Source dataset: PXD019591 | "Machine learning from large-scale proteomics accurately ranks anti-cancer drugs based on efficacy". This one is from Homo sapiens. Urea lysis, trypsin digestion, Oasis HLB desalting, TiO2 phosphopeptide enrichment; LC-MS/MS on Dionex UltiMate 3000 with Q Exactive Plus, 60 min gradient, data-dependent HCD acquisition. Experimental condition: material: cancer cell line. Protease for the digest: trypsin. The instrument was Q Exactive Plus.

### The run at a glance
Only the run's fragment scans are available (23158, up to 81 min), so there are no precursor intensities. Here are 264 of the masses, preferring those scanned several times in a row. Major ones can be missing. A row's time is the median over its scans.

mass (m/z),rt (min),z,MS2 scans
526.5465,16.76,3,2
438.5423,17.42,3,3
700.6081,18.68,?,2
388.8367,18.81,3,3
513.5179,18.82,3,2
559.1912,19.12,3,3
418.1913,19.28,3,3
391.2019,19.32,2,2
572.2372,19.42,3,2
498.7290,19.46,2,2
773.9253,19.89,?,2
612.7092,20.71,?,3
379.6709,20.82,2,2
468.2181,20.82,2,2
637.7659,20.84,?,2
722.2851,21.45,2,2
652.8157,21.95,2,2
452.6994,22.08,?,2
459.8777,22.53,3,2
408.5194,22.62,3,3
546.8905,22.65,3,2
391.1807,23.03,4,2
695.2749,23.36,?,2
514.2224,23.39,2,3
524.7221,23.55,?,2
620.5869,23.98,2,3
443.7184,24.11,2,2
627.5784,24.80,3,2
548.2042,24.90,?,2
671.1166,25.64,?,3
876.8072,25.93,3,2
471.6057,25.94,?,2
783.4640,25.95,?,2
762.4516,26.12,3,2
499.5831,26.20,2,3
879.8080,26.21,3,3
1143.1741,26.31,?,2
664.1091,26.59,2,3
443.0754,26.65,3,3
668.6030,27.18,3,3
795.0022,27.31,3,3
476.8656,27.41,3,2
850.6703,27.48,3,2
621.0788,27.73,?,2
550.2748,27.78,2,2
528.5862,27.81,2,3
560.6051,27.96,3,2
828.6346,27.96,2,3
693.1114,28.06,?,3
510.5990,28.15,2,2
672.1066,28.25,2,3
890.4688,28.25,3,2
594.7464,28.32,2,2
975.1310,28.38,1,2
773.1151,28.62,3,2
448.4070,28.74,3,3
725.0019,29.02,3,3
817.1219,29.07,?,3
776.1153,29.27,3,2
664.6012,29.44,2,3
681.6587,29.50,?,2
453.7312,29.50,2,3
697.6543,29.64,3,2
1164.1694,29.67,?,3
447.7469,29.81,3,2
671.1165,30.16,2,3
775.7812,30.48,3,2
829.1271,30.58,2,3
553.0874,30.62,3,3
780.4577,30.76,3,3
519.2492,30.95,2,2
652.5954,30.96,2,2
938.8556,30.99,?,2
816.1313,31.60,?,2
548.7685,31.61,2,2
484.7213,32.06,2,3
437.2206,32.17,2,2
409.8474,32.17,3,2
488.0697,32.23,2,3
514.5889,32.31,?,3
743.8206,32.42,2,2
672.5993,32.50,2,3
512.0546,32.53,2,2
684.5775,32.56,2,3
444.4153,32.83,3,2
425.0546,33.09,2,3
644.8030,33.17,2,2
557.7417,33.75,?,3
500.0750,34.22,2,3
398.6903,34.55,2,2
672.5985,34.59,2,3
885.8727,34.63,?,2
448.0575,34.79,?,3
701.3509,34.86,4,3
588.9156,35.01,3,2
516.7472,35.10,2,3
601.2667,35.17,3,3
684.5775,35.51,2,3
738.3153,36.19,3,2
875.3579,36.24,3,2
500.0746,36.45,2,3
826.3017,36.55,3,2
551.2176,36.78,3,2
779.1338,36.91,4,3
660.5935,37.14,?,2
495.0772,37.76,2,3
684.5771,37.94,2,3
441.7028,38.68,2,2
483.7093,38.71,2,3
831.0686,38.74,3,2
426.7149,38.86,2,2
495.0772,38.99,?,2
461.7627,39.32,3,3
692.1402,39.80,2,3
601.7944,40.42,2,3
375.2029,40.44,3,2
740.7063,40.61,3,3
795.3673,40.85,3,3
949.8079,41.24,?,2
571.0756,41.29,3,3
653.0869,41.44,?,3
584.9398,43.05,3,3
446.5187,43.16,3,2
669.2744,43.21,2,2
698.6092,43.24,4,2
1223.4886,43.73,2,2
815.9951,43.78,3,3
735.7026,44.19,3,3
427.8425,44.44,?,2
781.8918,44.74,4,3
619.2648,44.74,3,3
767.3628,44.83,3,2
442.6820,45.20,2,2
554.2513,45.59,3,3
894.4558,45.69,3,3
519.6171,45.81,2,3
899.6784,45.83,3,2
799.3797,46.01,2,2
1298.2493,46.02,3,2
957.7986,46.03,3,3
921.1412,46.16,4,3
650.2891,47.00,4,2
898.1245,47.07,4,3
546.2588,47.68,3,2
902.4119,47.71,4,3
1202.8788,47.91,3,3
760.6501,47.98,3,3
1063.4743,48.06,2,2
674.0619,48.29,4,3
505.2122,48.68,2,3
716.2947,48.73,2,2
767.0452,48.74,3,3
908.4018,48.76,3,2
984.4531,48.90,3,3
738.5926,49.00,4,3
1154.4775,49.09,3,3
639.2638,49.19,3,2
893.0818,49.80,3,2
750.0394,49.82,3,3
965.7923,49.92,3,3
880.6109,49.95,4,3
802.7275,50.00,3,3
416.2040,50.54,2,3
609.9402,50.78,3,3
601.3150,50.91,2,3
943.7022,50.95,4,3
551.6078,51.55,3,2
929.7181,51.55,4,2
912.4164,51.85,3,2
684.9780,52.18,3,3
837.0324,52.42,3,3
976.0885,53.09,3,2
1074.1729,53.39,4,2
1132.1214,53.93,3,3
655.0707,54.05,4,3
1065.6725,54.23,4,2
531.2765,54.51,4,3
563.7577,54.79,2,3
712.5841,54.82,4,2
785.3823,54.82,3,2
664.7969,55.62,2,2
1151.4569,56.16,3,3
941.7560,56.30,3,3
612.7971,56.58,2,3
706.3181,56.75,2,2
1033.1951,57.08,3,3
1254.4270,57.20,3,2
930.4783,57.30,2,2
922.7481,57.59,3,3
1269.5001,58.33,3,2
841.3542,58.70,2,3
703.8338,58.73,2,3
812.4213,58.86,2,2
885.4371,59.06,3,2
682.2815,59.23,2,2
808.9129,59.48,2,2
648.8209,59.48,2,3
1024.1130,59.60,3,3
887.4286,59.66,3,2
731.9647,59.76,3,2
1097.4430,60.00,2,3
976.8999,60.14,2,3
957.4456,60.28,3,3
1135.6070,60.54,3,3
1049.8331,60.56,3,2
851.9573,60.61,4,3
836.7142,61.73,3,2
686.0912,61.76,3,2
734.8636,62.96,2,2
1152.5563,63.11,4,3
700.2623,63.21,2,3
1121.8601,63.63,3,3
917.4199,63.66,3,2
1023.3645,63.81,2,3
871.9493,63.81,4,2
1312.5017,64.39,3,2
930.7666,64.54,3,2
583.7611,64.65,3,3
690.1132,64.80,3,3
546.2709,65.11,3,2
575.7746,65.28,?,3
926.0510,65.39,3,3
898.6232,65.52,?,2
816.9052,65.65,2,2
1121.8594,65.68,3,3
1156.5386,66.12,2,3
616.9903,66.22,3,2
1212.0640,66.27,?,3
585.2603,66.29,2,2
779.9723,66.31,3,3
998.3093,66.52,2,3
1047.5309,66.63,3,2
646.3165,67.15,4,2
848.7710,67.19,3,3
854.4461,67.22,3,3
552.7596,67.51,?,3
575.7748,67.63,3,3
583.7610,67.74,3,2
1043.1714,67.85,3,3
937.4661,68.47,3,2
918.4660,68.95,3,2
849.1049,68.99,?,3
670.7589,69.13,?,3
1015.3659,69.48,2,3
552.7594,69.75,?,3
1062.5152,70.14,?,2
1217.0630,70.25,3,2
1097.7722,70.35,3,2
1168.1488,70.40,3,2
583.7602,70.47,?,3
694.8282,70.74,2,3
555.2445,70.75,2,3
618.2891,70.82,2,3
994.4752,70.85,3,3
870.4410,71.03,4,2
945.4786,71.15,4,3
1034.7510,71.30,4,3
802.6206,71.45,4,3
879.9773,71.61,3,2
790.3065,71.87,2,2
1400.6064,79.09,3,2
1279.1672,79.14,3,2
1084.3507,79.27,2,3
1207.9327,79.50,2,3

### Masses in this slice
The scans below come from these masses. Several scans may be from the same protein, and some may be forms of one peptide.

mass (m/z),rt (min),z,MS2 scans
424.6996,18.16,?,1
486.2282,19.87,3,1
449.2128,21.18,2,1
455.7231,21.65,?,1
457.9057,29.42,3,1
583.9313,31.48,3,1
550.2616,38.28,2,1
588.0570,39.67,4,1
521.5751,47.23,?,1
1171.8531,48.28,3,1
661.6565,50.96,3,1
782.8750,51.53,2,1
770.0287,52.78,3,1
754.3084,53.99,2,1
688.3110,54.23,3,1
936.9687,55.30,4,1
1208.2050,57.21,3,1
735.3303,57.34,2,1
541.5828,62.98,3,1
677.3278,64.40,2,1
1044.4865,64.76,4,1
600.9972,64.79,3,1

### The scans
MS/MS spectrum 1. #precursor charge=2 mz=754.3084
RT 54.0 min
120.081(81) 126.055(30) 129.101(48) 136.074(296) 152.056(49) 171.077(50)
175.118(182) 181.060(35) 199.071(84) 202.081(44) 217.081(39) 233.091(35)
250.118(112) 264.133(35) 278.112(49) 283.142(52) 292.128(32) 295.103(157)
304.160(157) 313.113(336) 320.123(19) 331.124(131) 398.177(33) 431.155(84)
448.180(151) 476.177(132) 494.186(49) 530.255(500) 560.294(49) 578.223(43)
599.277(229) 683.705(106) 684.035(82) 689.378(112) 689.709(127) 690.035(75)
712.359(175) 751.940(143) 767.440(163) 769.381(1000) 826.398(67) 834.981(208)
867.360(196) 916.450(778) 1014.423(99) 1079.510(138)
Rank 1: ESNYFGLS[Phospho]PEER (confidence 99%)
From: OTU domain-containing protein 4 (OTUD4, Q01804)
Ion assignments: y1 175.118, y2 304.160, y4 530.255, y7 867.360, y8 1014.423, b2 217.081, b3 331.124, b4 494.186, y5-H3PO4 599.277, y6-H3PO4 712.359, y7-H3PO4 769.381, y8-H3PO4 916.450, y9-H3PO4 1079.510, b2-H2O 199.071, b3-H2O 313.113, b4-H2O 476.177, int SN 202.081, int NY-CO 250.118, int NY 278.112, immonium F 120.081, immonium Y 136.074

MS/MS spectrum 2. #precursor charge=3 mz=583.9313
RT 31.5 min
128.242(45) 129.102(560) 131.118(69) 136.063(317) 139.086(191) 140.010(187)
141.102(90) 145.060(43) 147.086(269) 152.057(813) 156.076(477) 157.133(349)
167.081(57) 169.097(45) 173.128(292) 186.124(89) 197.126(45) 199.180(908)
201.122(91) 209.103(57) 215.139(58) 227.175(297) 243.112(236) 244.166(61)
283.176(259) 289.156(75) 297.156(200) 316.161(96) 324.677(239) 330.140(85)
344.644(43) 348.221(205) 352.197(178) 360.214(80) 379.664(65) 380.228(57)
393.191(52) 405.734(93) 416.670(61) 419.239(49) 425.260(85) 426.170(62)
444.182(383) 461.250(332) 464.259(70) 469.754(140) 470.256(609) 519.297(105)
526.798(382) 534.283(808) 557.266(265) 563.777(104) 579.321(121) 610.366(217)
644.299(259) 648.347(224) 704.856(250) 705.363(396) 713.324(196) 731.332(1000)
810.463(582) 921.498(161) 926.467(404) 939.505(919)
Rank 1: SSS[Phospho]PGKPQAVSSLNSSH (confidence 60%); SS[Phospho]SPGKPQAVSSLNSSH (confidence 20%); S[Phospho]SSPGKPQAVSSLNSSH (confidence 20%)
From: AF4/FMR2 family member 4 (AFF4, Q9UHB7)
Ion assignments under the best match: y1 156.076, y2 243.112, y3 330.140, y4 444.182, y5 557.266, y6 644.299, y7 731.332, y11++ 563.777, y14++ 704.856, y4-H2O 426.170, y7-H2O 713.324, b8-NH3++ 416.670, int PGK 283.176, int PQA 297.156, int PGKP 380.228, int PGKPQA 579.321, y14++ iso1 705.363

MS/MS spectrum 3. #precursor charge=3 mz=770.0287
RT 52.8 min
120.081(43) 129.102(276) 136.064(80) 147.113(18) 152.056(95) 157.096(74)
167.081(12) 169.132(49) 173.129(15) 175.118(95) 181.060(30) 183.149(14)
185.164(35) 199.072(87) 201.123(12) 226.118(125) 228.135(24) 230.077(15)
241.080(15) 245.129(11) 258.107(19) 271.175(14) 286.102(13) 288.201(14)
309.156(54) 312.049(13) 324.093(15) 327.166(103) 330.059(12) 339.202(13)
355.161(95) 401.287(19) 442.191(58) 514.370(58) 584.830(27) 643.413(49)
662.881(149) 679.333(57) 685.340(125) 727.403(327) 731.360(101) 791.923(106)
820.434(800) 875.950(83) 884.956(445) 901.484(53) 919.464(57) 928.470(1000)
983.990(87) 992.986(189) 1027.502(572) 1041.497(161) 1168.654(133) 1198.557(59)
Rank 1: GVS[Phospho]ESEGEERPVAEEEILLR (confidence 95%)
From: U3 small nucleolar RNA-associated protein 14 homolog A (UTP14A, Q9BVJ6)
Ion assignments: y1 175.118, y2 288.201, y3 401.287, y4 514.370, y5 643.413, y10 1168.654, y10++ 584.830, y11++ 662.881, y12++ 727.403, y13++ 791.923, y14++ 820.434, y15++ 884.956, y16++ 928.470, y17++ 992.986, b2 157.096, b3 324.093, y2-NH3 271.175, y15-H2O++ 875.950, y16-H2O++ 919.464, y17-H2O++ 983.990, y18-H3PO4++ 1027.502, b3-H3PO4 226.118, b4-H3PO4 355.161, b5-H3PO4 442.191, a2 129.102

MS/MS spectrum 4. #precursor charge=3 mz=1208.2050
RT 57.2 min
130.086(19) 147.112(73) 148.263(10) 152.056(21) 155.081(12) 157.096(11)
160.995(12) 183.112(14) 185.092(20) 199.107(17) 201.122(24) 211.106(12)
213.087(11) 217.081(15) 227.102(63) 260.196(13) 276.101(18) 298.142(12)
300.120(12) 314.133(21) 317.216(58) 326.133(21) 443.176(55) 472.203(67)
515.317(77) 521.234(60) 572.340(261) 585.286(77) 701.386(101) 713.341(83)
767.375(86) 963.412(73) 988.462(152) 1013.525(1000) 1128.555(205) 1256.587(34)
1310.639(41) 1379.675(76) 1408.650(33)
Rank 1: EVDPSTGELQSLQM[Oxidation]PESEGPSS[Phospho]LDPSQEGPTGLK (confidence 55%); EVDPSTGELQSLQM[Oxidation]PESEGPS[Phospho]SLDPSQEGPTGLK (confidence 15%); EVDPSTGELQSLQM[Oxidation]PES[Phospho]EGPSSLDPSQEGPTGLK (confidence 10%)
From: Sequestosome-1 (SQSTM1, Q13501), if the peptide is right
Ion assignments under the best match: y1 147.112, y2 260.196, y3 317.216, y5 515.317, y6 572.340, y7 701.386, y10 1013.525, y11 1128.555, y13 1408.650, b12 1256.587, y1-NH3 130.086, y13-H3PO4 1310.639, b2-H2O 211.106, b3-H2O 326.133, a2 201.122, int GP 155.081, int PS-CO 157.096, int PS 185.092, int PT 199.107, int DP 213.087, int ES 217.081, int PE 227.102, int QM[Oxidation] 276.101, int DPS 300.120, int PES 314.133, int PESE 443.176, int PSTGE 472.203, int PSTGEL 585.286

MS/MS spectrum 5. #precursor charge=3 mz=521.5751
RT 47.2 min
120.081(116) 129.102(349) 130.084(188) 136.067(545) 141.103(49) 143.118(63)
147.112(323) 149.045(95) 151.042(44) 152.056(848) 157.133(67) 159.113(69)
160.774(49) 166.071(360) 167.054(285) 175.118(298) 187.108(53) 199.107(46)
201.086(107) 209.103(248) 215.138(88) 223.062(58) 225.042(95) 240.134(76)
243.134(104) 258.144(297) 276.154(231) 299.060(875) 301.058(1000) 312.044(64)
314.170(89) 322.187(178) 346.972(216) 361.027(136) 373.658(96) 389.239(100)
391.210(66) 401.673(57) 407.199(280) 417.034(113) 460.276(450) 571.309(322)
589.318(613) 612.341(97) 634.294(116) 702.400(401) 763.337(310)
Rank 1: AHLS[Phospho]ENELEALEK (confidence 99%)
From: RNA-binding protein 10 (RBM10, P98175)
Ion assignments: y1 147.112, y2 276.154, y3 389.239, y4 460.276, y5 589.318, y6 702.400, b2 209.103, b3 322.187, y1-H2O 129.102, y1-NH3 130.084, y2-H2O 258.144, y5-H2O 571.309, b4-H3PO4 391.210, b6-H3PO4 634.294, b7-H3PO4 763.337, int LEA 314.170

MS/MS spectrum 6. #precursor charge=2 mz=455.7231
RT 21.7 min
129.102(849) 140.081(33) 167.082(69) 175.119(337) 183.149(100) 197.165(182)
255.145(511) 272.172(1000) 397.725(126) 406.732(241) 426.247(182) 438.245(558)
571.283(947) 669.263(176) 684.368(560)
Rank 1: KITES[Phospho]PR (confidence 85%); KIT[Phospho]ESPR (confidence 10%)
From: TP53-binding protein 1 (TP53BP1, Q12888)
Ion assignments under the best match: y1 175.119, y2 272.172, y5 669.263, y2-NH3 255.145, y5-H3PO4 571.283, y6-H3PO4 684.368, precursor-H3PO4++ 406.732

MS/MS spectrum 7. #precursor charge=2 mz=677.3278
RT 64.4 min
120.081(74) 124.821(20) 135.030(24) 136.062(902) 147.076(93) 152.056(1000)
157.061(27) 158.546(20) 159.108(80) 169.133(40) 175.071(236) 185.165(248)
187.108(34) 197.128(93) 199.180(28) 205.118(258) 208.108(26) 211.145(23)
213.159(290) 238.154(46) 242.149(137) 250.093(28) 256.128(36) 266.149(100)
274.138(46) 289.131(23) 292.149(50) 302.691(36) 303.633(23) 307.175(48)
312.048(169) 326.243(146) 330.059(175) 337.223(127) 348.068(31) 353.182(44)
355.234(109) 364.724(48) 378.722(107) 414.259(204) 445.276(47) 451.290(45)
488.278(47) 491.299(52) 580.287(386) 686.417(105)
Rank 1: QILIAC[Carbamidomethyl]S[Phospho]PVSSV (confidence 85%)
From: Deoxynucleotidyltransferase terminal-interacting protein 2 (DNTTIP2, Q5QJE6)
Ion assignments: y2 205.118, y3 292.149, b2 242.149, b3 355.234, y2-H2O 187.108, y3-H2O 274.138, b3-H2O 337.223, b4-NH3 451.290

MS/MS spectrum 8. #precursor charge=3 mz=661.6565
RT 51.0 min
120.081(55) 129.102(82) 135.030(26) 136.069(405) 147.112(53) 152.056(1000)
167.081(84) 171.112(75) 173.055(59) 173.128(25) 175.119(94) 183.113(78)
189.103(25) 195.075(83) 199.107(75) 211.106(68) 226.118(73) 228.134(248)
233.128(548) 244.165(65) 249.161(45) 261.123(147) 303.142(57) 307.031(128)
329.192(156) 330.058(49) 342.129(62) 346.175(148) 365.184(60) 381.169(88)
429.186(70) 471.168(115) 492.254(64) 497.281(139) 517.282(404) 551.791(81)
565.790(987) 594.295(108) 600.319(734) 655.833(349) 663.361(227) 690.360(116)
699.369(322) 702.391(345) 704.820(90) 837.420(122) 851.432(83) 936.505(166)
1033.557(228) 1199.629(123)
Rank 1: LNPYPTPS[Phospho]PPHPLYPGR (confidence 99%)
From: Tight junction-associated protein 1 (TJAP1, Q5JTD0)
Ion assignments: y1 175.119, y3 329.192, y4 492.254, y6 702.391, y8 936.505, y9 1033.557, y9++ 517.282, b2 228.134, y10-H3PO4++ 551.791, y11-H3PO4 1199.629, y11-H3PO4++ 600.319, y13-H3PO4++ 699.369, b2-NH3 211.106

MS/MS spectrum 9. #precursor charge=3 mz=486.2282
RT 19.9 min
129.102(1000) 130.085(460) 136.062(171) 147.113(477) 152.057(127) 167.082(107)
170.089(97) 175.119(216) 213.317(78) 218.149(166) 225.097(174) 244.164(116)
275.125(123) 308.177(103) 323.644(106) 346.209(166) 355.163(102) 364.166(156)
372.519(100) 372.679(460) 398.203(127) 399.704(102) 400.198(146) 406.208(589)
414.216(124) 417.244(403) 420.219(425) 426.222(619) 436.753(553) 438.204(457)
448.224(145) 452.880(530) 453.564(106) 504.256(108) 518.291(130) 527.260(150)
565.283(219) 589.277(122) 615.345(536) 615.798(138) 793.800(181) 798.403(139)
Rank 1: KSHHANS[Phospho]PTAGAAK (confidence 95%); KS[Phospho]HHANSPTAGAAK (confidence 5%)
From: Microtubule-associated protein RP/EB family member 2 (MAPRE2, Q15555)
Ion assignments under the best match: y1 147.113, y2 218.149, y4 346.209, y5 417.244, y6 518.291, y7 615.345, y7++ 308.177, y1-H2O 129.102, y1-NH3 130.085, y9-H3PO4 798.403, y9-H3PO4++ 399.704, y13-H3PO4++ 615.798, b7-H3PO4++ 372.679, precursor-H3PO4+++ 453.564, int PTAGA 398.203

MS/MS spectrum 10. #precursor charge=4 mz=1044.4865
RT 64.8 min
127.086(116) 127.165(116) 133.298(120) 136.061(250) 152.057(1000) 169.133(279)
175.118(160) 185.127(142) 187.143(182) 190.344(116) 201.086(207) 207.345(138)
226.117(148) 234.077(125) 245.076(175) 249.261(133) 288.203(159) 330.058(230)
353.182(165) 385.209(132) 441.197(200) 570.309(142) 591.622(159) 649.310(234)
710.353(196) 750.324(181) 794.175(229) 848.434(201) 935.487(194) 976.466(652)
Rank 1: unassigned

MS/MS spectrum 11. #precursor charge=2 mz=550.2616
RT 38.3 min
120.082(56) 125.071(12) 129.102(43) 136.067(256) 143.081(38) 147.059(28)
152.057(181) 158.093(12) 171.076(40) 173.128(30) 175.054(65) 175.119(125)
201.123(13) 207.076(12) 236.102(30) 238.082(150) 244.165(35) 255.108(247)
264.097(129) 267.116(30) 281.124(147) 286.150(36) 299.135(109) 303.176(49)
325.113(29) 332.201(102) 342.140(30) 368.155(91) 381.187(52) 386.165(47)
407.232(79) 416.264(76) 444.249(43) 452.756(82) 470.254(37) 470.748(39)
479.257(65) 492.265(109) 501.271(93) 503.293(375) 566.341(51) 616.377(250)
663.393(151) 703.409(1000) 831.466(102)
Rank 1: S[Phospho]TQSLSLQR (confidence 60%); ST[Phospho]QSLSLQR (confidence 40%)
From: Uncharacterized protein C11orf96 (C11orf96, Q7Z7L8)
Ion assignments under the best match: y1 175.119, y2 303.176, y3 416.264, y4 503.293, y5 616.377, y6 703.409, y7 831.466, y1-NH3 158.093, y2-NH3 286.150, y7-H2O++ 407.232, b2-H3PO4 171.076, b3-H3PO4 299.135, b4-H3PO4 386.165, precursor-H3PO4++ 501.271, int SL-CO 173.128, int SL 201.123

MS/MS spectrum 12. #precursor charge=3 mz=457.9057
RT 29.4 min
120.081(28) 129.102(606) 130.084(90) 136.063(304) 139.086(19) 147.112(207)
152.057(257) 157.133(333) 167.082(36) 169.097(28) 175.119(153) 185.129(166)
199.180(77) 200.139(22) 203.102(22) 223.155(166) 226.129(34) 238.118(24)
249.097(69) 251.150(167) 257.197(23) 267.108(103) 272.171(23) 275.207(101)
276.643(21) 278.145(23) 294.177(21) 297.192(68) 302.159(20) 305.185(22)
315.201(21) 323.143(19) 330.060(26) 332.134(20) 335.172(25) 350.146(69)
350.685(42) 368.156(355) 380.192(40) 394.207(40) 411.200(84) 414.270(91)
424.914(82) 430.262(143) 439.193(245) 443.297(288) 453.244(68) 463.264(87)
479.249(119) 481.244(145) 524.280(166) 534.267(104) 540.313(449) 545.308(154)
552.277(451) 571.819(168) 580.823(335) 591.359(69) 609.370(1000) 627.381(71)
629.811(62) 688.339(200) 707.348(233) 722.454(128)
Rank 1: IATEHIPS[Phospho]PAKK (confidence 99%)
From: Hydroxymethylglutaryl-CoA synthase, cytoplasmic (HMGCS1, Q01581)
Ion assignments: y1 147.112, y2 275.207, y4 443.297, y6 707.348, y8++ 479.249, y11++ 629.811, b2 185.129, b5 552.277, b5++ 276.643, y1-H2O 129.102, y1-NH3 130.084, y2-H2O 257.197, y6-H3PO4 609.370, y6-H3PO4++ 305.185, y7-H3PO4 722.454, y8-H3PO4++ 430.262, y10-H3PO4++ 545.308, y11-H3PO4++ 580.823, b5-H2O 534.267, a2 157.133, a5 524.280, int PA 169.097, int AK 200.139, int HI-CO 223.155, int EH-H2O 249.097, int HI 251.150, int EH 267.108, int PAK 297.192, int TEH-H2O 350.146, int TEH 368.156, int EHI 380.192, int ATEH 439.193

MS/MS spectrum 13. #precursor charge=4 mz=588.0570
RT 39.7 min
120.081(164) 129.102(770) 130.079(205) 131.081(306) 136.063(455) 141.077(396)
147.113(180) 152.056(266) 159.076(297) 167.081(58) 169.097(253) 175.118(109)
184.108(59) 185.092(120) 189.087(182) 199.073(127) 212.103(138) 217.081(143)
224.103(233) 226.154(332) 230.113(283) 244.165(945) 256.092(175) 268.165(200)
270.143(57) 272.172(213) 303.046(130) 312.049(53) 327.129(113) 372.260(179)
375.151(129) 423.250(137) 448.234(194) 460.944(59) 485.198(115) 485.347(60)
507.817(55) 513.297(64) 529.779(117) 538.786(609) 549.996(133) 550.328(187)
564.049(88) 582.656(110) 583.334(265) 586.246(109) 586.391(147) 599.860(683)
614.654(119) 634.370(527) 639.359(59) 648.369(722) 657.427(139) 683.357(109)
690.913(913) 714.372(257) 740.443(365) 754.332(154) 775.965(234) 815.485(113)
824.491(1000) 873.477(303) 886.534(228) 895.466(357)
Rank 1: GTDTQTPAVLS[Phospho]PSKTQATLKPK (confidence 98%)
From: 28S rRNA (cytosine(4447)-C(5))-methyltransferase (NOP2, P46087)
Ion assignments: y1 147.113, y2 244.165, y3 372.260, y4 485.347, y5 586.391, y6 657.427, y8 886.534, y9++ 507.817, y11++ 599.860, y12++ 683.357, y16++ 873.477, y16+++ 582.656, b2 159.076, b4 375.151, y1-H2O 129.102, y2-H2O 226.154, y12-H3PO4++ 634.370, y13-H3PO4++ 690.913, y14-H3PO4++ 740.443, y15-H3PO4++ 775.965, y16-H3PO4++ 824.491, b3-H2O 256.092, b5-H2O 485.198, b6-H2O 586.246, b8-H2O 754.332, a2 131.081, int PS-H2O 167.081, int PA 169.097, int PS 185.092, int TD-CO 189.087, int TD-H2O 199.073, int TQ-H2O 212.103, int TD 217.081, int TQ 230.113, int PAV 268.165, int TPA 270.143

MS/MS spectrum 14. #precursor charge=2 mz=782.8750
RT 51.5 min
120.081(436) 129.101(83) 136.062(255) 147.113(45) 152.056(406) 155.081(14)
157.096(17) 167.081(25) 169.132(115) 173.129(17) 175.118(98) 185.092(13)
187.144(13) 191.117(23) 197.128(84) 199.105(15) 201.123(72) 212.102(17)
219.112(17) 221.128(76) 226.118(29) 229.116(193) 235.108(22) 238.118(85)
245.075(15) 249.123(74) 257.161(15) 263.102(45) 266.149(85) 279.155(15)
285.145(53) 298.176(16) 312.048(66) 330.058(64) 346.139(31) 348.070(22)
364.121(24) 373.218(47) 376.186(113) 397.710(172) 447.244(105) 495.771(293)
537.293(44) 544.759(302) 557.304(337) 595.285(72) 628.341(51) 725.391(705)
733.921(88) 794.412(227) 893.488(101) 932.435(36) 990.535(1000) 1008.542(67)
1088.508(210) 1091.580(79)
Rank 1: IDFTPVS[Phospho]PAPSPTR (confidence 99%)
From: PABIR family member 2 (PABIR2, Q7Z309)
Ion assignments: y1 175.118, y3 373.218, y5 557.304, y6 628.341, y7 725.391, y10 1088.508, y10++ 544.759, y11++ 595.285, b2 229.116, b3 376.186, y8-H3PO4 794.412, y8-H3PO4++ 397.710, y9-H3PO4 893.488, y9-H3PO4++ 447.244, y10-H3PO4 990.535, y10-H3PO4++ 495.771, y11-H3PO4 1091.580, a2 201.123, int PS-CO 157.096, int PS-H2O 167.081, int PV-CO 169.132, int PS 185.092, int PV 197.128, int FT-CO 221.128, int DF-CO 235.108, int FT 249.123, int DF 263.102, int PAP 266.149, int TPV 298.176, immonium F 120.081

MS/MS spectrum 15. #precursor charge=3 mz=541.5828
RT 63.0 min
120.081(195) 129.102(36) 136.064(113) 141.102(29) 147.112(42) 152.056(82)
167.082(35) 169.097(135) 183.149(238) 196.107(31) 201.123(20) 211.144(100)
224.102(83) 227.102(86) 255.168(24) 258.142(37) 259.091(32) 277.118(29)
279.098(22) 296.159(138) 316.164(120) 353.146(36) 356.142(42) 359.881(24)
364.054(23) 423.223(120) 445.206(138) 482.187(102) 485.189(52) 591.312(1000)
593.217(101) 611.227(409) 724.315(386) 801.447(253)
Rank 1: GS[Phospho]PEEELPLPAFEK (confidence 99%)
From: Tight junction-associated protein 1 (TJAP1, Q5JTD0)
Ion assignments: y1 147.112, y3 423.223, y5 591.312, y5++ 296.159, y7 801.447, y1-H2O 129.102, y2-H2O 258.142, b3-H3PO4 224.102, b4-H3PO4 353.146, b5-H3PO4 482.187, b6-H3PO4 611.227, b7-H3PO4 724.315, int PA-CO 141.102, int PA 169.097, int LP-CO 183.149, int LP 211.144, int PE 227.102, int EE 259.091, int FE 277.118, int PAF 316.164, int PEE 356.142, int PAFE 445.206, int PEEE 485.189, immonium F 120.081

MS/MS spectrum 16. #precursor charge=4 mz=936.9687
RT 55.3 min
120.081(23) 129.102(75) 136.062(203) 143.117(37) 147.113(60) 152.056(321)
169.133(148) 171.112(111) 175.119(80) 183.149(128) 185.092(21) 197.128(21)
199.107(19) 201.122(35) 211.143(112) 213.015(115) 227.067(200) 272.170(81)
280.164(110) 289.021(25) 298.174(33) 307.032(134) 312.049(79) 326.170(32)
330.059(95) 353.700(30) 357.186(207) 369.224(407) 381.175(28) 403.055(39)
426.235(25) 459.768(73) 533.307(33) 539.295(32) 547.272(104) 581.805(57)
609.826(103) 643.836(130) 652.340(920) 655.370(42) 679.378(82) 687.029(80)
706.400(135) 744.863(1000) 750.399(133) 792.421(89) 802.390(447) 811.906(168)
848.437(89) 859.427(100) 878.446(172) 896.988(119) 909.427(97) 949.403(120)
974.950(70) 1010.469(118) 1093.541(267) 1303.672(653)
Rank 1: VAS[Phospho]PLSPTSLTHTSRPPAALT[Phospho]PVPLSQGDLSHPPR (confidence 20%); VASPLS[Phospho]PTSLTHTSRPPAALT[Phospho]PVPLSQGDLSHPPR (confidence 20%); VAS[Phospho]PLS[Phospho]PTSLTHTSRPPAALTPVPLSQGDLSHPPR (confidence 15%)
From: PHD finger protein 23 (PHF23, Q9BUL5), if the peptide is right
Ion assignments under the best match: y1 175.119, y2 272.170, y3 369.224, y6 706.400, y6++ 353.700, y8 878.446, y10 1093.541, y10++ 547.272, y12 1303.672, y12++ 652.340, y14++ 750.399, b2 171.112, a2 143.117, int PLS-H2O 280.164, int PLS 298.174, int PLSQ 426.235

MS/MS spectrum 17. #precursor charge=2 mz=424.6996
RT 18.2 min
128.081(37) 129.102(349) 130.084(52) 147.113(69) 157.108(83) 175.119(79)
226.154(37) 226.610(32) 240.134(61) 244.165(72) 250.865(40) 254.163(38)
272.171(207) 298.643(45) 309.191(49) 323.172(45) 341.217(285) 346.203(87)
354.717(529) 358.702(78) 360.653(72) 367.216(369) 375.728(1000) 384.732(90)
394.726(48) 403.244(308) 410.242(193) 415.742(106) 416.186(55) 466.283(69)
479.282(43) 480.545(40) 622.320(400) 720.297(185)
Rank 1: KPDS[Phospho]PPK (confidence 99%)
From: Remodeling and spacing factor 1 (RSF1, Q96T23)
Ion assignments: y1 147.113, y2 244.165, y3 341.217, y6 720.297, y6++ 360.653, b2 226.154, y1-H2O 129.102, y1-NH3 130.084, y4-H3PO4 410.242, y6-H3PO4 622.320, b3-H2O 323.172, precursor-NH3++ 416.186

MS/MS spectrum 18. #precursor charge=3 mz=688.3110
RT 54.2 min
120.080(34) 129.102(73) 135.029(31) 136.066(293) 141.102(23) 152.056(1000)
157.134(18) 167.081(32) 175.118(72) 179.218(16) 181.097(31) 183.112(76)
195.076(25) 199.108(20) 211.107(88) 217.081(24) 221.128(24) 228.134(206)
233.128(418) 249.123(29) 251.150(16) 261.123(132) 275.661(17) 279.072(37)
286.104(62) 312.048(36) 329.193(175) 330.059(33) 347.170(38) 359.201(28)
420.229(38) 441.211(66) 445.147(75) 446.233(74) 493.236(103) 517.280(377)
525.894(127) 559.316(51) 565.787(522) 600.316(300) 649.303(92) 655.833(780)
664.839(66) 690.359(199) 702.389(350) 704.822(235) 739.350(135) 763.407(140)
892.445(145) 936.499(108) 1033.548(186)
Compared with scan 8, this peptide measures about 79.96 Da heavier. Recurring here: scan 8's b2, y1, y3, y6, y8, y9 and y9++.
Rank 1: LNPYPT[Phospho]PS[Phospho]PPHPLYPGR (confidence 98%)
From: Tight junction-associated protein 1 (TJAP1, Q5JTD0)
Ion assignments: y1 175.118, y3 329.193, y6 702.389, y7++ 420.229, y8 936.499, y9 1033.548, y9++ 517.280, y11++ 649.303, b2 228.134, y11-H3PO4++ 600.316, y13-H3PO4++ 739.350, b2-NH3 211.107

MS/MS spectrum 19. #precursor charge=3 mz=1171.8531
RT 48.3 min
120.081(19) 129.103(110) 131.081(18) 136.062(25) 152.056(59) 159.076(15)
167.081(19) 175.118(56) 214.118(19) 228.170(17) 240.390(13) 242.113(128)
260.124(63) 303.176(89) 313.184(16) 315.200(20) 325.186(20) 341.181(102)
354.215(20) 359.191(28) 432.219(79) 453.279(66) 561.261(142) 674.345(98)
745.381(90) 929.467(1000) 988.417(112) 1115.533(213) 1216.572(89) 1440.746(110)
Rank 1: SATVKPGAVGAGEFVS[Phospho]PC[Carbamidomethyl]ESGDNTGEPSALEEQR (confidence 85%)
From: TP53-binding protein 1 (TP53BP1, Q12888)
Ion assignments: y1 175.118, y2 303.176, y3 432.219, y4 561.261, y5 674.345, y6 745.381, y8 929.467, y10 1115.533, y11 1216.572, y18++ 988.417, b2 159.076, b3 260.124, b4 359.191, b3-H2O 242.113, b4-H2O 341.181, b16-H3PO4 1440.746, a2 131.081, int VK 228.170, int PGAV 325.186, int KPGA 354.215, immonium F 120.081

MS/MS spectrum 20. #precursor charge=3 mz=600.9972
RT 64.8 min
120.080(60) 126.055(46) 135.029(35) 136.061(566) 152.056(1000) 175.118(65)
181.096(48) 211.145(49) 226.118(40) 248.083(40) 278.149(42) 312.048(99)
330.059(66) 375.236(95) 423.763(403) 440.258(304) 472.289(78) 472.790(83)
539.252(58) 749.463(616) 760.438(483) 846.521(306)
Rank 1: T[Phospho]PPGALLGAPPPLVPAPR (confidence 90%)
From: Probable fibrosin-1 (FBRS, Q9HAH7)
Ion assignments: y1 175.118, y4 440.258, y7 749.463, y7++ 375.236, y8 846.521, y8++ 423.763, y9++ 472.289, b2-H3PO4 181.096, b3-H3PO4 278.149, b9-H3PO4 760.438, int PL 211.145, int PGA 226.118, y9++ iso1 472.790

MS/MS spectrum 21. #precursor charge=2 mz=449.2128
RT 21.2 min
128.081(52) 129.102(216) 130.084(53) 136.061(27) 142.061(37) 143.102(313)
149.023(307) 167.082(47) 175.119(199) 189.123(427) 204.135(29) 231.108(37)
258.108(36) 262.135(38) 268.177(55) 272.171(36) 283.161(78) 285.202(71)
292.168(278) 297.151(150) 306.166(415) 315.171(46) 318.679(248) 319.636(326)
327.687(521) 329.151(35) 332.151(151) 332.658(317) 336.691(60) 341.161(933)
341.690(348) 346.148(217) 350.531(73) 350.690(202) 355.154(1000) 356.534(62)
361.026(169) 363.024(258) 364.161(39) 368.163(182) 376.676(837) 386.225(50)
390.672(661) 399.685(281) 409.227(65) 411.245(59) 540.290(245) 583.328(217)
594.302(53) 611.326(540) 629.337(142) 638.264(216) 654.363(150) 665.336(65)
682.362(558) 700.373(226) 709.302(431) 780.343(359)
Rank 1: KRS[Phospho]GEAAV (confidence 99%)
From: ATP-dependent 6-phosphofructokinase, muscle type (PFKM, P08237)
Ion assignments: y2 189.123, b2 285.202, b5 638.264, b5++ 319.636, b6 709.302, b6++ 355.154, b7 780.343, b7++ 390.672, b2-NH3 268.177, b4-H3PO4 411.245, b5-H3PO4 540.290, b6-H3PO4 611.326, b6-H3PO4++ 306.166, b6-H2O++ 346.148, b7-H3PO4 682.362, int GEA 258.108

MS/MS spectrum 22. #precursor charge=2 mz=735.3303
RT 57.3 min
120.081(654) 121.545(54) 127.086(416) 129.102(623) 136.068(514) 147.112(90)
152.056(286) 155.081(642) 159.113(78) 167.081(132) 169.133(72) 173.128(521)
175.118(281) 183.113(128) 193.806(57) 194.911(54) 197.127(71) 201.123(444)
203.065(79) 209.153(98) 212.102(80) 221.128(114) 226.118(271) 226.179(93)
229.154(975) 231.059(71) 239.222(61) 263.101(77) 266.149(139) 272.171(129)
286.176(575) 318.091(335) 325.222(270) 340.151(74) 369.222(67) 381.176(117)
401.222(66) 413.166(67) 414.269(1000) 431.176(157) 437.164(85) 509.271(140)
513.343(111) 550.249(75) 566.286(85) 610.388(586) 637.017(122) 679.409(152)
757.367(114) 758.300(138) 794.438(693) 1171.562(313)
Rank 1: LSDDFDS[Phospho]PVKGPL (confidence 99%)
From: Remodeling and spacing factor 1 (RSF1, Q96T23)
Ion assignments: y2 229.154, y3 286.176, y4 414.269, y5 513.343, y6 610.388, b2 201.123, b4 431.176, y7-H3PO4 679.409, y8-H3PO4 794.438, y11-H3PO4 1171.562, b2-H2O 183.113, b4-H2O 413.166, a2 173.128, int GP-CO 127.086, int GP 155.081, int PV-CO 169.133, int PV 197.127, int SD 203.065, int DD 231.059, int DF 263.101, int SDD 318.091, int PVK 325.222, immonium F 120.081

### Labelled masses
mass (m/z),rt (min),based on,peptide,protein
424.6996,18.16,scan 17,KPDS[Phospho]PPK,RSF1
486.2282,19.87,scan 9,KSHHANS[Phospho]PTAGAAK (site uncertain),MAPRE2
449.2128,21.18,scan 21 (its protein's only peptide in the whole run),KRS[Phospho]GEAAV,PFKM (rests on one peptide)
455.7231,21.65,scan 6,KITES[Phospho]PR (site uncertain),TP53BP1
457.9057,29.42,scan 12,IATEHIPS[Phospho]PAKK,HMGCS1
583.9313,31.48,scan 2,SSS[Phospho]PGKPQAVSSLNSSH (site uncertain),AFF4
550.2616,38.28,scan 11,S[Phospho]TQSLSLQR (site uncertain),C11orf96
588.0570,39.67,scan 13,GTDTQTPAVLS[Phospho]PSKTQATLKPK,NOP2
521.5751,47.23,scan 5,AHLS[Phospho]ENELEALEK,RBM10
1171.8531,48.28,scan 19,SATVKPGAVGAGEFVS[Phospho]PC[Carbamidomethyl]ESGDNTGEPSALEEQR,TP53BP1
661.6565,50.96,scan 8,LNPYPTPS[Phospho]PPHPLYPGR,TJAP1
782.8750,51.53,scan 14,IDFTPVS[Phospho]PAPSPTR,PABIR2
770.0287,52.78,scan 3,GVS[Phospho]ESEGEERPVAEEEILLR,UTP14A
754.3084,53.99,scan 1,ESNYFGLS[Phospho]PEER,OTUD4
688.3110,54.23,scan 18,LNPYPT[Phospho]PS[Phospho]PPHPLYPGR,TJAP1
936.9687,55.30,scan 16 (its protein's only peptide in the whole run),VAS[Phospho]PLSPTSLTHTSRPPAALT[Phospho]PVPLSQGDLSHPPR (only a guess),"PHF23, if the peptide is right (rests on one peptide)"
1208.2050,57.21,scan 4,EVDPSTGELQSLQM[Oxidation]PESEGPSS[Phospho]LDPSQEGPTGLK (uncertain),"SQSTM1, if the peptide is right"
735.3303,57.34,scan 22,LSDDFDS[Phospho]PVKGPL,RSF1
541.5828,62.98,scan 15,GS[Phospho]PEEELPLPAFEK,TJAP1
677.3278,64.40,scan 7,QILIAC[Carbamidomethyl]S[Phospho]PVSSV,DNTTIP2
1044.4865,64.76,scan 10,not assigned,-
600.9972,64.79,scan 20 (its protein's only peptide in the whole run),T[Phospho]PPGALLGAPPPLVPAPR,FBRS (rests on one peptide)

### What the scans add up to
- Scans 6 and 19: 2 peptides of TP53-binding protein 1 (TP53BP1, Q12888). These scans cover residues 1652-1658 and 1686-1719 of its 1972 residues.
- Scans 8, 15 and 18: 2 peptides of Tight junction-associated protein 1 (TJAP1, Q5JTD0). These scans cover residues 299-329 of its 557 residues.
- Scans 17 and 22: 2 peptides of Remodeling and spacing factor 1 (RSF1, Q96T23). These scans cover residues 391-403 and 745-751 of its 1441 residues.